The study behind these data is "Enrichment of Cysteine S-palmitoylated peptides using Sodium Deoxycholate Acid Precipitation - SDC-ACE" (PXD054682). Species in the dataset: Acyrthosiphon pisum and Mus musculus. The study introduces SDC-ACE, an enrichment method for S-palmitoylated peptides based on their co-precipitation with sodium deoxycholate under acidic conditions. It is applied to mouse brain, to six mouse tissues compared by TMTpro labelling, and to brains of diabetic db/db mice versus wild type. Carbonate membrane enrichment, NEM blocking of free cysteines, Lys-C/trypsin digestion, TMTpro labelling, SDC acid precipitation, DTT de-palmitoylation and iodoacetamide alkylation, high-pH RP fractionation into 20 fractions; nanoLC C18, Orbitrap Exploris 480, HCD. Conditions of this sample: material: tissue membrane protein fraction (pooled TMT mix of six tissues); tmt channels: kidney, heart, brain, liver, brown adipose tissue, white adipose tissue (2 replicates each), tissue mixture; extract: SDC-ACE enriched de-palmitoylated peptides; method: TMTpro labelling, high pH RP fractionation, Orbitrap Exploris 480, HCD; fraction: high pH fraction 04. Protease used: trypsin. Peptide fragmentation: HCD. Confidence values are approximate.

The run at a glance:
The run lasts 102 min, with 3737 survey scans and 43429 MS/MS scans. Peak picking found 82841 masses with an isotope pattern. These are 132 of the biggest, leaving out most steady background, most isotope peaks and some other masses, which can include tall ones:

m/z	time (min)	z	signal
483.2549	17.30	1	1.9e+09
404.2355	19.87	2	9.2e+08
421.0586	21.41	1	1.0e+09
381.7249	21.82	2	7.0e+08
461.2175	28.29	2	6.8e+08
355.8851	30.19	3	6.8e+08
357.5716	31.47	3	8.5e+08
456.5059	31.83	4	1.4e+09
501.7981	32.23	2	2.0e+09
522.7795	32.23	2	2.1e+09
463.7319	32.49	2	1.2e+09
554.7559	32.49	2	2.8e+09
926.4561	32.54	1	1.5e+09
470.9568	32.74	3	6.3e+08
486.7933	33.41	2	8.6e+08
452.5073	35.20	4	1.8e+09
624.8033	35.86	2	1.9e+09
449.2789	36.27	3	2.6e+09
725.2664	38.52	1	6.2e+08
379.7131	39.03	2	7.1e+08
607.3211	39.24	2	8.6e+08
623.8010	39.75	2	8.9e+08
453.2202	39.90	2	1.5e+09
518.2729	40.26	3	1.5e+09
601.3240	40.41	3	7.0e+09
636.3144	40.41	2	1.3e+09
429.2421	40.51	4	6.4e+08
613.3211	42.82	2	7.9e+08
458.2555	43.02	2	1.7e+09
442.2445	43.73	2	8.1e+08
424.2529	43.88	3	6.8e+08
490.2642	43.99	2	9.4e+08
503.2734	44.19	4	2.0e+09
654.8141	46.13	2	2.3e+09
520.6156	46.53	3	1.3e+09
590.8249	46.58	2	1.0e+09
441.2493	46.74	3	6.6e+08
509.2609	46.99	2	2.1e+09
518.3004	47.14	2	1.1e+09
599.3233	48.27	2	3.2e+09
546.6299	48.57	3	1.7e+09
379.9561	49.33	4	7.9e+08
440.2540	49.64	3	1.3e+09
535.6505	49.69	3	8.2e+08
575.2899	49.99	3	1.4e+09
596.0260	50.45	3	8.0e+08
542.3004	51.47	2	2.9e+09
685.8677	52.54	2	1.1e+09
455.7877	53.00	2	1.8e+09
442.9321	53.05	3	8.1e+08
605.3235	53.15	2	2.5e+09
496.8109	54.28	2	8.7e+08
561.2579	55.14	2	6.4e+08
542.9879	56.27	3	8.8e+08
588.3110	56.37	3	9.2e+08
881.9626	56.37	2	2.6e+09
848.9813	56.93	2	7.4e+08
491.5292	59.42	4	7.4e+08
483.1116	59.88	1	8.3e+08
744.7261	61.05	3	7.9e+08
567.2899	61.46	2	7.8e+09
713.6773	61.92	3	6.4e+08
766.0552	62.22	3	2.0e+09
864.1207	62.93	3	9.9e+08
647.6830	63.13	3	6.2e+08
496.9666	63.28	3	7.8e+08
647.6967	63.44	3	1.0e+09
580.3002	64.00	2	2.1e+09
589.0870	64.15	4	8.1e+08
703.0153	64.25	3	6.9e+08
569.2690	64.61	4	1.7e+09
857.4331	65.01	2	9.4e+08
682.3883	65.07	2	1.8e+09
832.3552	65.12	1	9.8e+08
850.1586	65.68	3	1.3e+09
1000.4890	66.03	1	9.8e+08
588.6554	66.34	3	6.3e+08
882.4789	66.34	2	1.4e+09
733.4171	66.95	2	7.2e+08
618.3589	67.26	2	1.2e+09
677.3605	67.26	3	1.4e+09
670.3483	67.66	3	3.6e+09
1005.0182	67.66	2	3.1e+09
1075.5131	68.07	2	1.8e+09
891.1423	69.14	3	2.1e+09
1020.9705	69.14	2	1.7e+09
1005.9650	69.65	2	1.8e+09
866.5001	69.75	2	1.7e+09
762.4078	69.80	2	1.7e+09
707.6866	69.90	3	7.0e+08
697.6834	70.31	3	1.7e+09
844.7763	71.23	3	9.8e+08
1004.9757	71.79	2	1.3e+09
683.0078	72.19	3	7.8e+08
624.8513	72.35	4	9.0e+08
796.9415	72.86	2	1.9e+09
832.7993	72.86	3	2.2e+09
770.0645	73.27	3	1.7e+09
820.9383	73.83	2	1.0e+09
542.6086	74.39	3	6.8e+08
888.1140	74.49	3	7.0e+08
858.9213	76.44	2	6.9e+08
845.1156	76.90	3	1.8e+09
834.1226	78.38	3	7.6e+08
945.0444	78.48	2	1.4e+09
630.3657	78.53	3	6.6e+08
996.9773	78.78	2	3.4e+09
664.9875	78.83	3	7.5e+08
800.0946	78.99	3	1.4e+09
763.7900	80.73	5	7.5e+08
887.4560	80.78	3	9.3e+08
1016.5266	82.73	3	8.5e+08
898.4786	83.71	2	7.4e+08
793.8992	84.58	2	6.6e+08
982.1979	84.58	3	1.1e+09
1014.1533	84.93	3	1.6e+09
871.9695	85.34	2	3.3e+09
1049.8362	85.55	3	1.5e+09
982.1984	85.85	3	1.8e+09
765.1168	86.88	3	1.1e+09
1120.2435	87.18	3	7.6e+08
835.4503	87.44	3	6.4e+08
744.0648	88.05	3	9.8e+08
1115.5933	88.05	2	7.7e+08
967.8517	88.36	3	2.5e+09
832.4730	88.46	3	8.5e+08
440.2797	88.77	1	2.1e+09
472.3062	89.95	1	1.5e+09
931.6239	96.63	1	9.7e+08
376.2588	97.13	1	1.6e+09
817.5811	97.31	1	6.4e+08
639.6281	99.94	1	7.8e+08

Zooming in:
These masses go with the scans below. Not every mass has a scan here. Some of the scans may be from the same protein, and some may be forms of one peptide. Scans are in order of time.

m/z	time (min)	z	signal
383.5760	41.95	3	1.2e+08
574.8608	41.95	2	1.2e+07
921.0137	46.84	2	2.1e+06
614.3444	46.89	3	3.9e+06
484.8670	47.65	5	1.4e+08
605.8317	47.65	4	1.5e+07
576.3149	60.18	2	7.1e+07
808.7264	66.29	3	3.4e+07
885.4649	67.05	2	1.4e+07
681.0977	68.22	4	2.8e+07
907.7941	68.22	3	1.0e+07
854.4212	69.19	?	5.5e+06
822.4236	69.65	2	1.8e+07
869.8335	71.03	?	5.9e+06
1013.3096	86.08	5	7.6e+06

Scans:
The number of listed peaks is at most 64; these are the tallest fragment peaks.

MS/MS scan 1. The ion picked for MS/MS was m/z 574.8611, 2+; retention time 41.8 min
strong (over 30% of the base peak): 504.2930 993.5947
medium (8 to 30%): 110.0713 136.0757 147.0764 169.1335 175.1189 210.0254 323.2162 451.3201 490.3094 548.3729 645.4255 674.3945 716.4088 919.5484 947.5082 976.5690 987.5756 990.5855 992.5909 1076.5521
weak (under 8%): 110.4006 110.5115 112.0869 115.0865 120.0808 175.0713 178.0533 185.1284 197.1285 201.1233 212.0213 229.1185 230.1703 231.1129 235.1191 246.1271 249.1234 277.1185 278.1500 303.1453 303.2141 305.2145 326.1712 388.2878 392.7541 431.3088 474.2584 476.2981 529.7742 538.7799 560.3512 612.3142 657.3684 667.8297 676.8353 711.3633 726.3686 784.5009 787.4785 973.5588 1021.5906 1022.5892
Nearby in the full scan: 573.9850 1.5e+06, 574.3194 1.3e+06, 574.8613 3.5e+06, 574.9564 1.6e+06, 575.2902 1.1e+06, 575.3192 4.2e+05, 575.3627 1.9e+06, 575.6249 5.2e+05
Annotation: 451.3201 is y1 | 548.3729 is y2 | 645.4255 is y3 | 185.1284 is b2 | 504.2930 is b4 | 784.5009 is y4-NH3 | 392.7541 is y4-NH3 2+ | 476.2981 is a4 | 112.0869 is immonium R-NH3 | 136.0757 is immonium Y | 305.2145 is whole tag
Peptide call: LAYRPPK(tmtpro), probability 95%
Protein: Cytochrome c1, heme protein, mitochondrial (Cyc1, Q9D0M3)

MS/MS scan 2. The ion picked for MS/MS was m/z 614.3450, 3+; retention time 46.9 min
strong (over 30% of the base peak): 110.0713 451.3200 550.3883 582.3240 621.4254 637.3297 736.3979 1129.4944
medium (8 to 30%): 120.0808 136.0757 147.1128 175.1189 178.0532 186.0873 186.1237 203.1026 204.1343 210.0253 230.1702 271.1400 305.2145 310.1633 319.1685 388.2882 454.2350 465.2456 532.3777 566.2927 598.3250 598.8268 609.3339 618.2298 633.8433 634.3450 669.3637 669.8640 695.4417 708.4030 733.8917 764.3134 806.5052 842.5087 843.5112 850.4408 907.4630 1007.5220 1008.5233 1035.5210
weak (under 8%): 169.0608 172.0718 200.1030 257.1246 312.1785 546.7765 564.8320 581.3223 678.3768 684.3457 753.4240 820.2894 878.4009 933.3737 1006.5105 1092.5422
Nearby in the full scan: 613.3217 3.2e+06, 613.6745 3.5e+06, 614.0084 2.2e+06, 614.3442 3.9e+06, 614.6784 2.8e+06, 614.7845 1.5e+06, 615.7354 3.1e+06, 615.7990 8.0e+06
Annotation: 451.3200 is y1 | 550.3883 is y2 | 621.4254 is y3 | 806.5052 is y5 | 465.2456 is b1 | 566.2927 is b2 | 637.3297 is b3 | 736.3979 is b4 | 850.4408 is b5 | 907.4630 is b6 | 1035.5210 is b7 | 1092.5422 is b8 | 532.3777 is y2-H2O | 609.3339 is a3 | 708.4030 is a4 | 1007.5220 is a7 | 257.1246 is internal-GQA | 271.1400 is internal-VNG | 305.2145 is whole tag
Peptide call: (tmtpro)-C(cam)TAVNGQGQAVK(tmtpro), probability 99%
Protein: Intercellular adhesion molecule 5 (Icam5, Q60625)

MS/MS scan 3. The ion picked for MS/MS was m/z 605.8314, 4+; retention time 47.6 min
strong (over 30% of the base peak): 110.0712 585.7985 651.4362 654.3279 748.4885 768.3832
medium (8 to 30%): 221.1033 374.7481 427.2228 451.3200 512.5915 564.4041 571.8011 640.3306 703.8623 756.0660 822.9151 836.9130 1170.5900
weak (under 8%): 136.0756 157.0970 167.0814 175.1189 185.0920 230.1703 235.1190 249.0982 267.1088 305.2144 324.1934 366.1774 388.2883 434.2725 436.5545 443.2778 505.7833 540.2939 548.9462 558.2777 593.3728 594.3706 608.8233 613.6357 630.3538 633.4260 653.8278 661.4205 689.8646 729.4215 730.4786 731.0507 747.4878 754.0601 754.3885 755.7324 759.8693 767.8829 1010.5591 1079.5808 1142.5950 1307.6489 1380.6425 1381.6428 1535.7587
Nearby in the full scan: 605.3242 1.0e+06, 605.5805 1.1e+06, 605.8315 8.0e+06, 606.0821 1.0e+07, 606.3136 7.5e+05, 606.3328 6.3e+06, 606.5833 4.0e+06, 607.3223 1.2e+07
Annotation: 451.3200 is y1 | 564.4041 is y2 | 651.4362 is y3 | 748.4885 is y4 | 374.7481 is y4 2+ | 443.2778 is y5 2+ | 324.1934 is b3 2+ | 1010.5591 is b6 | 505.7833 is b6 2+ | 1170.5900 is b7 | 585.7985 is b7 2+ | 1307.6489 is b8 | 654.3279 is b8 2+ | 436.5545 is b8 3+ | 703.8623 is b9 2+ | 1535.7587 is b10 | 768.3832 is b10 2+ | 512.5915 is b10 3+ | 836.9130 is b11 2+ | 558.2777 is b11 3+ | 633.4260 is y3-H2O | 730.4786 is y4-H2O | 434.2725 is y5-H2O 2+ | 630.3538 is b3-NH3 | 729.4215 is b4-NH3 | 759.8693 is b10-NH3 2+ | 1142.5950 is a7 | 157.0970 is internal-PS-CO | 167.0814 is internal-PS-H2O | 185.0920 is internal-PS | 235.1190 is internal-HP | 249.0982 is internal-EH-H2O | 267.1088 is internal-EH | 366.1774 is internal-HVE | 110.0712 is immonium H | 136.0756 is immonium Y | 305.2144 is whole tag
Peptide call: (tmtpro)-RGEVYTC(cam)HVEHPSLK(tmtpro), probability 99%
Protein: H-2 class II histocompatibility antigen, A-F beta chain (H2-Ab1, P06346) (or a close relative)

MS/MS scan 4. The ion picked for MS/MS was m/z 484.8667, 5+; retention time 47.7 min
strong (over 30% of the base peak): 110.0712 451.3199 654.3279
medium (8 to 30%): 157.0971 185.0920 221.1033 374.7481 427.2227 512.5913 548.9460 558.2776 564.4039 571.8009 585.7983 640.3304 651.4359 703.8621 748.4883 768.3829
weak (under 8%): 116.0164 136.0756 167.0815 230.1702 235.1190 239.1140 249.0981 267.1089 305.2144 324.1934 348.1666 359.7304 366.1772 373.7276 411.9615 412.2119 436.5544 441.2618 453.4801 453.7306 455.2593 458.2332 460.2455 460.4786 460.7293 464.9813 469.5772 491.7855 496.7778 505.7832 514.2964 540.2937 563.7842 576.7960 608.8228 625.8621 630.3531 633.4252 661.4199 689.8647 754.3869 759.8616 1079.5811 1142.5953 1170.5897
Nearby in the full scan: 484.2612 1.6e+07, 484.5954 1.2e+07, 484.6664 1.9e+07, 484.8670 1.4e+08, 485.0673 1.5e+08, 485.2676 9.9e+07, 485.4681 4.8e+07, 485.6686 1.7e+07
The same neutral mass as scan 3, at another charge and at about the same time. The peaks in common include that scan's b10 2+, b10 3+, b11 3+, y1, y2, y3, y4 and y4 2+.
Annotation: 451.3199 is y1 | 564.4039 is y2 | 651.4359 is y3 | 748.4883 is y4 | 374.7481 is y4 2+ | 625.8621 is y8 2+ | 324.1934 is b3 2+ | 373.7276 is b4 2+ | 455.2593 is b5 2+ | 505.7832 is b6 2+ | 1170.5897 is b7 | 585.7983 is b7 2+ | 654.3279 is b8 2+ | 436.5544 is b8 3+ | 703.8621 is b9 2+ | 469.5772 is b9 3+ | 768.3829 is b10 2+ | 512.5913 is b10 3+ | 558.2776 is b11 3+ | 633.4252 is y3-H2O | 630.3531 is b3-NH3 | 496.7778 is b6-H2O 2+ | 576.7960 is b7-H2O 2+ | 1142.5953 is a7 | 157.0971 is internal-PS-CO | 167.0815 is internal-PS-H2O | 185.0920 is internal-PS | 235.1190 is internal-HP | 239.1140 is internal-EH-CO | 249.0981 is internal-EH-H2O | 267.1089 is internal-EH | 348.1666 is internal-HVE-H2O | 366.1772 is internal-HVE | 110.0712 is immonium H | 136.0756 is immonium Y | 305.2144 is whole tag
Peptide call: (tmtpro)-RGEVYTC(cam)HVEHPSLK(tmtpro), probability 99%
Protein: H-2 class II histocompatibility antigen, A-F beta chain (H2-Ab1, P06346) (or a close relative)

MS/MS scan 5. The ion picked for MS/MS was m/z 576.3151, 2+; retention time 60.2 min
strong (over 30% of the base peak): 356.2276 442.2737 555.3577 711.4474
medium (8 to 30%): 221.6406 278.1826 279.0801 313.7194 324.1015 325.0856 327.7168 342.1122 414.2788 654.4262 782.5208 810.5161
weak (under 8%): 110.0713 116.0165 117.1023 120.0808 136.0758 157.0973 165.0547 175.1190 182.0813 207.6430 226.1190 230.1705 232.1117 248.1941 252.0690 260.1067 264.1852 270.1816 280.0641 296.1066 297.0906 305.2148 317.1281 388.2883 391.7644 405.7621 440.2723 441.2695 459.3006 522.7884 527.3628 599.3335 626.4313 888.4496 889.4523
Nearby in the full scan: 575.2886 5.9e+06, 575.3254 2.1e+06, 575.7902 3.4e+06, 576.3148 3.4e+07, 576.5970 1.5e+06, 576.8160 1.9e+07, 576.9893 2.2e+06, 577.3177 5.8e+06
Annotation: 182.0813 is y1 | 342.1122 is y2 | 442.2737 is b1 | 555.3577 is b2 | 654.4262 is b3 | 711.4474 is b4 | 356.2276 is b4 2+ | 810.5161 is b5 | 405.7621 is b5 2+ | 324.1015 is y2-H2O | 414.2788 is a1 | 527.3628 is a2 | 626.4313 is a3 | 782.5208 is a5 | 157.0973 is internal-VG | 232.1117 is internal-VC(cam)-CO | 260.1067 is internal-VC(cam) | 270.1816 is internal-LVG | 317.1281 is internal-GVC(cam) | 110.0713 is immonium H | 136.0758 is immonium Y | 305.2148 is whole tag
Peptide call: (tmtpro)-HLVGVC(cam)Y, probability 99%
Protein: Cytochrome c1, heme protein, mitochondrial (Cyc1, Q9D0M3)

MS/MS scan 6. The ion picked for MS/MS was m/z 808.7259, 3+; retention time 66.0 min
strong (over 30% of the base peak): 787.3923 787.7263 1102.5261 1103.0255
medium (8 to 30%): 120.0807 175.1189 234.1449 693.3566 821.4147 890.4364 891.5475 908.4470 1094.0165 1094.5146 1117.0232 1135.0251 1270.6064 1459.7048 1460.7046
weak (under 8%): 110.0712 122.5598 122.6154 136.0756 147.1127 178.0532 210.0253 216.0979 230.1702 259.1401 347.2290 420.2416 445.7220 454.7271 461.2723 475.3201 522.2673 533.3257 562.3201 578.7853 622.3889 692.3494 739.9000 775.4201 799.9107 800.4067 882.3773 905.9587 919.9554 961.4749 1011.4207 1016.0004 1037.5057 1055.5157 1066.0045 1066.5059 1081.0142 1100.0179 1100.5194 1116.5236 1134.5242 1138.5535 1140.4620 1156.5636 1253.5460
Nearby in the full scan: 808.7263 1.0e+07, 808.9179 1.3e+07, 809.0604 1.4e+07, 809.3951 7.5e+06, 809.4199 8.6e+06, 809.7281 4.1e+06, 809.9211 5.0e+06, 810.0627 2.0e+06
Annotation: 175.1189 is y1 | 475.3201 is b2 | 622.3889 is b3 | 739.9000 is b11 2+ | 775.4201 is b12 2+ | 919.9554 is b14 2+ | 259.1401 is y2-NH3 | 522.2673 is y4-CH4SO | 882.3773 is y7-CH4SO | 1011.4207 is y8-CH4SO | 1140.4620 is y9-CH4SO | 1253.5460 is y10-CH4SO | 1066.0045 is b16-H2O 2+ | 1116.5236 is b17-H2O 2+ | 1117.0232 is b17-NH3 2+ | 787.3923 is p-CH4SO 3+ | 120.0807 is immonium F | 136.0756 is immonium Y | 787.7263 is p-CH4SO 3+ 13C | 1066.5059 is b16-H2O 2+ 13C
Peptide call: (tmtpro)-GLFGGNTRIEEAC(cam)EM(ox)YTR, probability 90%
Protein: Beta-soluble NSF attachment protein (Napb, P28663)

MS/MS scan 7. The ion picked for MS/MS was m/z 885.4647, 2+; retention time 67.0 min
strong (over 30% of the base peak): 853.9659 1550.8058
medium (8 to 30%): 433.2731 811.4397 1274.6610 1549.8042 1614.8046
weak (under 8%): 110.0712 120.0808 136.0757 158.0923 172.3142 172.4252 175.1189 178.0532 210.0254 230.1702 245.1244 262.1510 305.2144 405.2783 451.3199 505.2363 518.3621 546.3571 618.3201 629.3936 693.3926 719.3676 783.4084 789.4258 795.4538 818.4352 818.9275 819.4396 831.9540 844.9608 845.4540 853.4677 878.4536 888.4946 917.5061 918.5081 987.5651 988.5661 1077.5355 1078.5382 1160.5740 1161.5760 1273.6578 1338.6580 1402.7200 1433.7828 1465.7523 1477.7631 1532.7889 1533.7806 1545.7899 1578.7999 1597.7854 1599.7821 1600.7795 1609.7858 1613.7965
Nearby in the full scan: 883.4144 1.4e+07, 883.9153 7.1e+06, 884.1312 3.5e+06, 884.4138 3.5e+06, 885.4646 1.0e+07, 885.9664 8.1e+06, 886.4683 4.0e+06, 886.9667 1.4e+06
Annotation: 175.1189 is y1 | 262.1510 is y2 | 505.2363 is y5 | 618.3201 is y6 | 719.3676 is y7 | 818.4352 is y8 | 917.5061 is y9 | 1077.5355 is y10 | 433.2731 is b1 | 546.3571 is b2 | 693.3926 is b3 | 158.0923 is y1-NH3 | 245.1244 is y2-NH3 | 1160.5740 is y11-CH4SO | 1273.6578 is y12-CH4SO | 629.3936 is b3-CH4SO | 789.4258 is b4-CH4SO | 888.4946 is b5-CH4SO | 987.5651 is b6-CH4SO | 405.2783 is a1 | 518.3621 is a2 | 853.4677 is p-CH4SO 2+ | 305.2144 is whole tag | 819.4396 is y8 13C | 918.5081 is y9 13C
Peptide call: (tmtpro)-QLM(ox)C(cam)VVTLGGESR, probability 99%
Protein: Intercellular adhesion molecule 5 (Icam5, Q60625)

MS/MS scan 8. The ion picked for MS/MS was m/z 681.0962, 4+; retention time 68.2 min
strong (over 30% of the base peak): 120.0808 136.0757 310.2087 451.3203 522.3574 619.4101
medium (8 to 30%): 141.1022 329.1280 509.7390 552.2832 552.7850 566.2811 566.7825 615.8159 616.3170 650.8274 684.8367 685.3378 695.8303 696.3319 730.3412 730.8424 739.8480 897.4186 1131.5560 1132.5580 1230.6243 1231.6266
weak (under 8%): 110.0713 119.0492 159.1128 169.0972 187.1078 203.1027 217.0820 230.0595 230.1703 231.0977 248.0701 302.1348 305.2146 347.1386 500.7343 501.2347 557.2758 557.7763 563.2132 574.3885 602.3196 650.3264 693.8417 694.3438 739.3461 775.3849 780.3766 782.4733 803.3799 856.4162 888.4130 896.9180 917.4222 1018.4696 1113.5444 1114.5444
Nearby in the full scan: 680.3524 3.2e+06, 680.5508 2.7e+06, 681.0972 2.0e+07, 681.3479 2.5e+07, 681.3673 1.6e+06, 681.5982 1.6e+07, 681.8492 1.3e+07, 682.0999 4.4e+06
Annotation: 451.3203 is y1 | 522.3574 is y2 | 619.4101 is y3 | 310.2087 is y3 2+ | 782.4733 is y4 | 231.0977 is b2 | 302.1348 is b3 | 803.3799 is b7 | 917.4222 is b8 | 1018.4696 is b9 | 509.7390 is b9 2+ | 1131.5560 is b10 | 566.2811 is b10 2+ | 1230.6243 is b11 | 615.8159 is b11 2+ | 695.8303 is b12 2+ | 739.3461 is b13 2+ | 896.9180 is b16 2+ | 500.7343 is b9-H2O 2+ | 1113.5444 is b10-H2O | 557.2758 is b10-H2O 2+ | 730.3412 is b13-H2O 2+ | 888.4130 is b16-NH3 2+ | 203.1027 is a2 | 775.3849 is a7 | 141.1022 is internal-PA-CO | 159.1128 is internal-SV-CO | 169.0972 is internal-PA | 187.1078 is internal-SV | 217.0820 is internal-TD | 230.0595 is internal-C(cam)S-H2O | 248.0701 is internal-C(cam)S | 329.1280 is internal-VC(cam)S-H2O | 347.1386 is internal-VC(cam)S | 110.0713 is immonium H | 120.0808 is immonium F | 136.0757 is immonium Y | 305.2146 is whole tag | 501.2347 is b9-H2O 2+ 13C | 557.7763 is b10-H2O 2+ 13C | 566.7825 is b10 2+ 13C | 616.3170 is b11 2+ 13C | 696.3319 is b12 2+ 13C | 730.8424 is b13-H2O 2+ 13C | 739.8480 is b13 2+ 13C | 1114.5444 is b10-H2O 13C | 1132.5580 is b10 13C | 1231.6266 is b11 13C
Peptide call: TEALNHHNTLVC(cam)SVTDFYPAK(tmtpro), probability 99%
Protein: H-2 class II histocompatibility antigen, A-F beta chain (H2-Ab1, P06346) (or a close relative)

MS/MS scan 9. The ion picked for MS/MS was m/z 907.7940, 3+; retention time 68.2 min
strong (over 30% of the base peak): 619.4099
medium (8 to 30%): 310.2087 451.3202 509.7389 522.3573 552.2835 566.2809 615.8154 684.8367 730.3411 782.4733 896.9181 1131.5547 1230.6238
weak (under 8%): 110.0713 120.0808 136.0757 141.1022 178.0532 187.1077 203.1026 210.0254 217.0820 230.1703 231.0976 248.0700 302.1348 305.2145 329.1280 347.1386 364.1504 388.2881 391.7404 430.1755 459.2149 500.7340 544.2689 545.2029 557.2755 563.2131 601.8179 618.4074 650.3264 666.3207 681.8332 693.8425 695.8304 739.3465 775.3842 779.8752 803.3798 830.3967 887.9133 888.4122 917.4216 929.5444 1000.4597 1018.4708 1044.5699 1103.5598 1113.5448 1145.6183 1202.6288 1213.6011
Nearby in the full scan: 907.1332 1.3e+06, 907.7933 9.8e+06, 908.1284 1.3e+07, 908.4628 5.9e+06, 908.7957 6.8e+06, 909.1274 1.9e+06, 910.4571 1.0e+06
The same neutral mass as scan 8, in a different charge state and at about the same time. The peaks in common include that scan's b12 2+, b13 2+, b16 2+, y1, y2, y3, y3 2+ and y4.
Annotation: 451.3202 is y1 | 522.3573 is y2 | 619.4099 is y3 | 310.2087 is y3 2+ | 782.4733 is y4 | 391.7404 is y4 2+ | 929.5444 is y5 | 1044.5699 is y6 | 1145.6183 is y7 | 231.0976 is b2 | 302.1348 is b3 | 666.3207 is b6 | 803.3798 is b7 | 917.4216 is b8 | 459.2149 is b8 2+ | 1018.4708 is b9 | 509.7389 is b9 2+ | 1131.5547 is b10 | 566.2809 is b10 2+ | 1230.6238 is b11 | 615.8154 is b11 2+ | 695.8304 is b12 2+ | 739.3465 is b13 2+ | 896.9181 is b16 2+ | 1000.4597 is b9-H2O | 500.7340 is b9-H2O 2+ | 1113.5448 is b10-H2O | 557.2755 is b10-H2O 2+ | 1213.6011 is b11-NH3 | 730.3411 is b13-H2O 2+ | 779.8752 is b14-H2O 2+ | 830.3967 is b15-H2O 2+ | 887.9133 is b16-H2O 2+ | 888.4122 is b16-NH3 2+ | 203.1026 is a2 | 775.3842 is a7 | 1103.5598 is a10 | 1202.6288 is a11 | 187.1077 is internal-SV | 217.0820 is internal-TD | 248.0700 is internal-C(cam)S | 329.1280 is internal-VC(cam)S-H2O | 347.1386 is internal-VC(cam)S | 364.1504 is internal-TDF | 110.0713 is immonium H | 120.0808 is immonium F | 136.0757 is immonium Y | 305.2145 is whole tag
Peptide call: TEALNHHNTLVC(cam)SVTDFYPAK(tmtpro), probability 99%
Protein: H-2 class II histocompatibility antigen, A-F beta chain (H2-Ab1, P06346) (or a close relative)

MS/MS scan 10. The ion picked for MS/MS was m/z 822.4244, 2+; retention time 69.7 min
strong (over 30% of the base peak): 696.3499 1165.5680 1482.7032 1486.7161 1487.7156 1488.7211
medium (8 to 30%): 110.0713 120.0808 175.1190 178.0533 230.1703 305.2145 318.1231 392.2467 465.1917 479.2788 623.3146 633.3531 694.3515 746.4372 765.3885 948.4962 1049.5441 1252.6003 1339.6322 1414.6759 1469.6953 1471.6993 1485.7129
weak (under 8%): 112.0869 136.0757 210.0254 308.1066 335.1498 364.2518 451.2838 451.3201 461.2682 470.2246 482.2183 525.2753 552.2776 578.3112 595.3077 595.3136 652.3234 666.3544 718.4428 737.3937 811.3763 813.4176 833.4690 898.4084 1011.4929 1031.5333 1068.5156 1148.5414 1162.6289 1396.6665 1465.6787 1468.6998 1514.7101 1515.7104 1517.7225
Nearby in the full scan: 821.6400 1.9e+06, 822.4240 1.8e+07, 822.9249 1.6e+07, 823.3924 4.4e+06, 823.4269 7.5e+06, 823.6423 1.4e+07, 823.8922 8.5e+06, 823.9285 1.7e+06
Annotation: 175.1190 is y1 | 335.1498 is y2 | 482.2183 is y3 | 595.3077 is y4 | 696.3499 is y5 | 811.3763 is y6 | 898.4084 is y7 | 1011.4929 is y8 | 1068.5156 is y9 | 1165.5680 is y10 | 1252.6003 is y11 | 392.2467 is b1 | 479.2788 is b2 | 633.3531 is b4 | 746.4372 is b5 | 833.4690 is b6 | 948.4962 is b7 | 1049.5441 is b8 | 1162.6289 is b9 | 318.1231 is y2-NH3 | 465.1917 is y3-NH3 | 1148.5414 is y10-NH3 | 461.2682 is b2-H2O | 1031.5333 is b8-H2O | 364.2518 is a1 | 451.2838 is a2 | 718.4428 is a5 | 813.4176 is p-H2O 2+ | 470.2246 is internal-PGLSD | 112.0869 is immonium R-NH3 | 120.0808 is immonium F | 305.2145 is whole tag
Peptide call: (tmtpro)-SSPGLSDTIFC(cam)R, probability 99%
Protein: Ubiquitin carboxyl-terminal hydrolase MINDY-3 (Mindy3, Q9CV28)

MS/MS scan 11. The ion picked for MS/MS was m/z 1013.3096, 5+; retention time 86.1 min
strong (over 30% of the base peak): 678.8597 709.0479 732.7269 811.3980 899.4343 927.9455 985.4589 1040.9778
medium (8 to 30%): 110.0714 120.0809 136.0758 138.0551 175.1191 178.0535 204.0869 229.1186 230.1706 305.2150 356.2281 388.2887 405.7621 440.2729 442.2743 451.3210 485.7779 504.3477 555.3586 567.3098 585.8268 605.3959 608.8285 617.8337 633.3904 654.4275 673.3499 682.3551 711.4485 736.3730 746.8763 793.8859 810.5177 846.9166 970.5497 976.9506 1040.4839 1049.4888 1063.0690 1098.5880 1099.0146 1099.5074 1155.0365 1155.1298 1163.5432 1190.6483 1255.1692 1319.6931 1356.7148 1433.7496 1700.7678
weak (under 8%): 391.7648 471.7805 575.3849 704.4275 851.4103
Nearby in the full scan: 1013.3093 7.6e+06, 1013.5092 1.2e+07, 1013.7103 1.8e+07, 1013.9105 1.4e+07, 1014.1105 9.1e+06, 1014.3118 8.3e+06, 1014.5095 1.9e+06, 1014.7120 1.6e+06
Against scan 5, the neutral mass is about 3910.90 Da heavier. The peaks in common include scan 5's b1, b2, b3, b4, b4 2+, b5 and b5 2+.
Annotation: 451.3210 is y1 | 605.3959 is y3 | 585.8268 is y7 2+ | 1356.7148 is y9 | 678.8597 is y9 2+ | 736.3730 is y10 2+ | 793.8859 is y11 2+ | 899.4343 is y13 2+ | 927.9455 is y14 2+ | 985.4589 is y15 2+ | 1049.4888 is y16 2+ | 1099.0146 is y17 2+ | 1163.5432 is y18 2+ | 442.2743 is b1 | 555.3586 is b2 | 654.4275 is b3 | 711.4485 is b4 | 356.2281 is b4 2+ | 810.5177 is b5 | 405.7621 is b5 2+ | 970.5497 is b6 | 485.7779 is b6 2+ | 567.3098 is b7 2+ | 617.8337 is b8 2+ | 682.3551 is b9 2+ | 746.8763 is b10 2+ | 811.3980 is b11 2+ | 846.9166 is b12 2+ | 1063.0690 is b13 2+ | 709.0479 is b13 3+ | 1098.5880 is b14 2+ | 732.7269 is b14 3+ | 1155.1298 is b15 2+ | 1190.6483 is b16 2+ | 1255.1692 is b17 2+ | 1319.6931 is b18 2+ | 1433.7496 is b20 2+ | 976.9506 is y15-NH3 2+ | 1040.4839 is y16-H2O 2+ | 1040.9778 is y16-NH3 2+ | 1155.0365 is y18-NH3 2+ | 608.8285 is b8-H2O 2+ | 673.3499 is b9-H2O 2+ | 229.1186 is internal-EV | 504.3477 is internal-AK(tmtpro) | 575.3849 is internal-AK(tmtpro)A | 633.3904 is internal-EAK(tmtpro) | 704.4275 is internal-EAK(tmtpro)A | 110.0714 is immonium H | 120.0809 is immonium F | 136.0758 is immonium Y | 305.2150 is whole tag | 1099.5074 is y17 2+ 13C
Peptide call: (tmtpro)-HLVGVC(cam)YTEEEAK(tmtpro)ALAEEVEVQDGPNDDGEMFMRPGK(tmtpro), probability 99%
Protein: Cytochrome c1, heme protein, mitochondrial (Cyc1, Q9D0M3)

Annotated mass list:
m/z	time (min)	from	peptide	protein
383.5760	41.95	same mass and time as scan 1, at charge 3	LAYRPPK(tmtpro)	Cyc1
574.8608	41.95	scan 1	LAYRPPK(tmtpro)	Cyc1
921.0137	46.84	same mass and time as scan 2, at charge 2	(tmtpro)-C(cam)TAVNGQGQAVK(tmtpro)	Icam5
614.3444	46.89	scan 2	(tmtpro)-C(cam)TAVNGQGQAVK(tmtpro)	Icam5
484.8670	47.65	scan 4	(tmtpro)-RGEVYTC(cam)HVEHPSLK(tmtpro)	H2-Ab1 (or a close relative)
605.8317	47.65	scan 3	(tmtpro)-RGEVYTC(cam)HVEHPSLK(tmtpro)	H2-Ab1 (or a close relative)
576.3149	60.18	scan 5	(tmtpro)-HLVGVC(cam)Y	Cyc1
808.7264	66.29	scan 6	(tmtpro)-GLFGGNTRIEEAC(cam)EM(ox)YTR	Napb
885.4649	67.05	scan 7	(tmtpro)-QLM(ox)C(cam)VVTLGGESR	Icam5
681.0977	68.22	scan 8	TEALNHHNTLVC(cam)SVTDFYPAK(tmtpro)	H2-Ab1 (or a close relative)
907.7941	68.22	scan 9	TEALNHHNTLVC(cam)SVTDFYPAK(tmtpro)	H2-Ab1 (or a close relative)
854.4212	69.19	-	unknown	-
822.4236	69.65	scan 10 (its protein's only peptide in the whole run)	(tmtpro)-SSPGLSDTIFC(cam)R	Mindy3 (rests on one peptide)
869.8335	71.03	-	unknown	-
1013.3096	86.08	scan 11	(tmtpro)-HLVGVC(cam)YTEEEAK(tmtpro)ALAEEVEVQDGPNDDGEMFMRPGK(tmtpro)	Cyc1

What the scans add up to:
- Scans 1, 5 and 11: 3 peptides of Cytochrome c1, heme protein, mitochondrial (Cyc1, Q9D0M3). These scans cover residues 134-170 and 319-325 of its 325 residues.
- Scans 2 and 7: 2 peptides of Intercellular adhesion molecule 5 (Icam5, Q60625). These scans cover residues 299-311 and 470-481 of its 917 residues.
- Scans 3, 4, 8 and 9: 2 peptides of H-2 class II histocompatibility antigen, A-F beta chain (H2-Ab1, P06346). These scans cover residues 121-141 and 182-196 of its 252 residues. Each could also come from a close relative.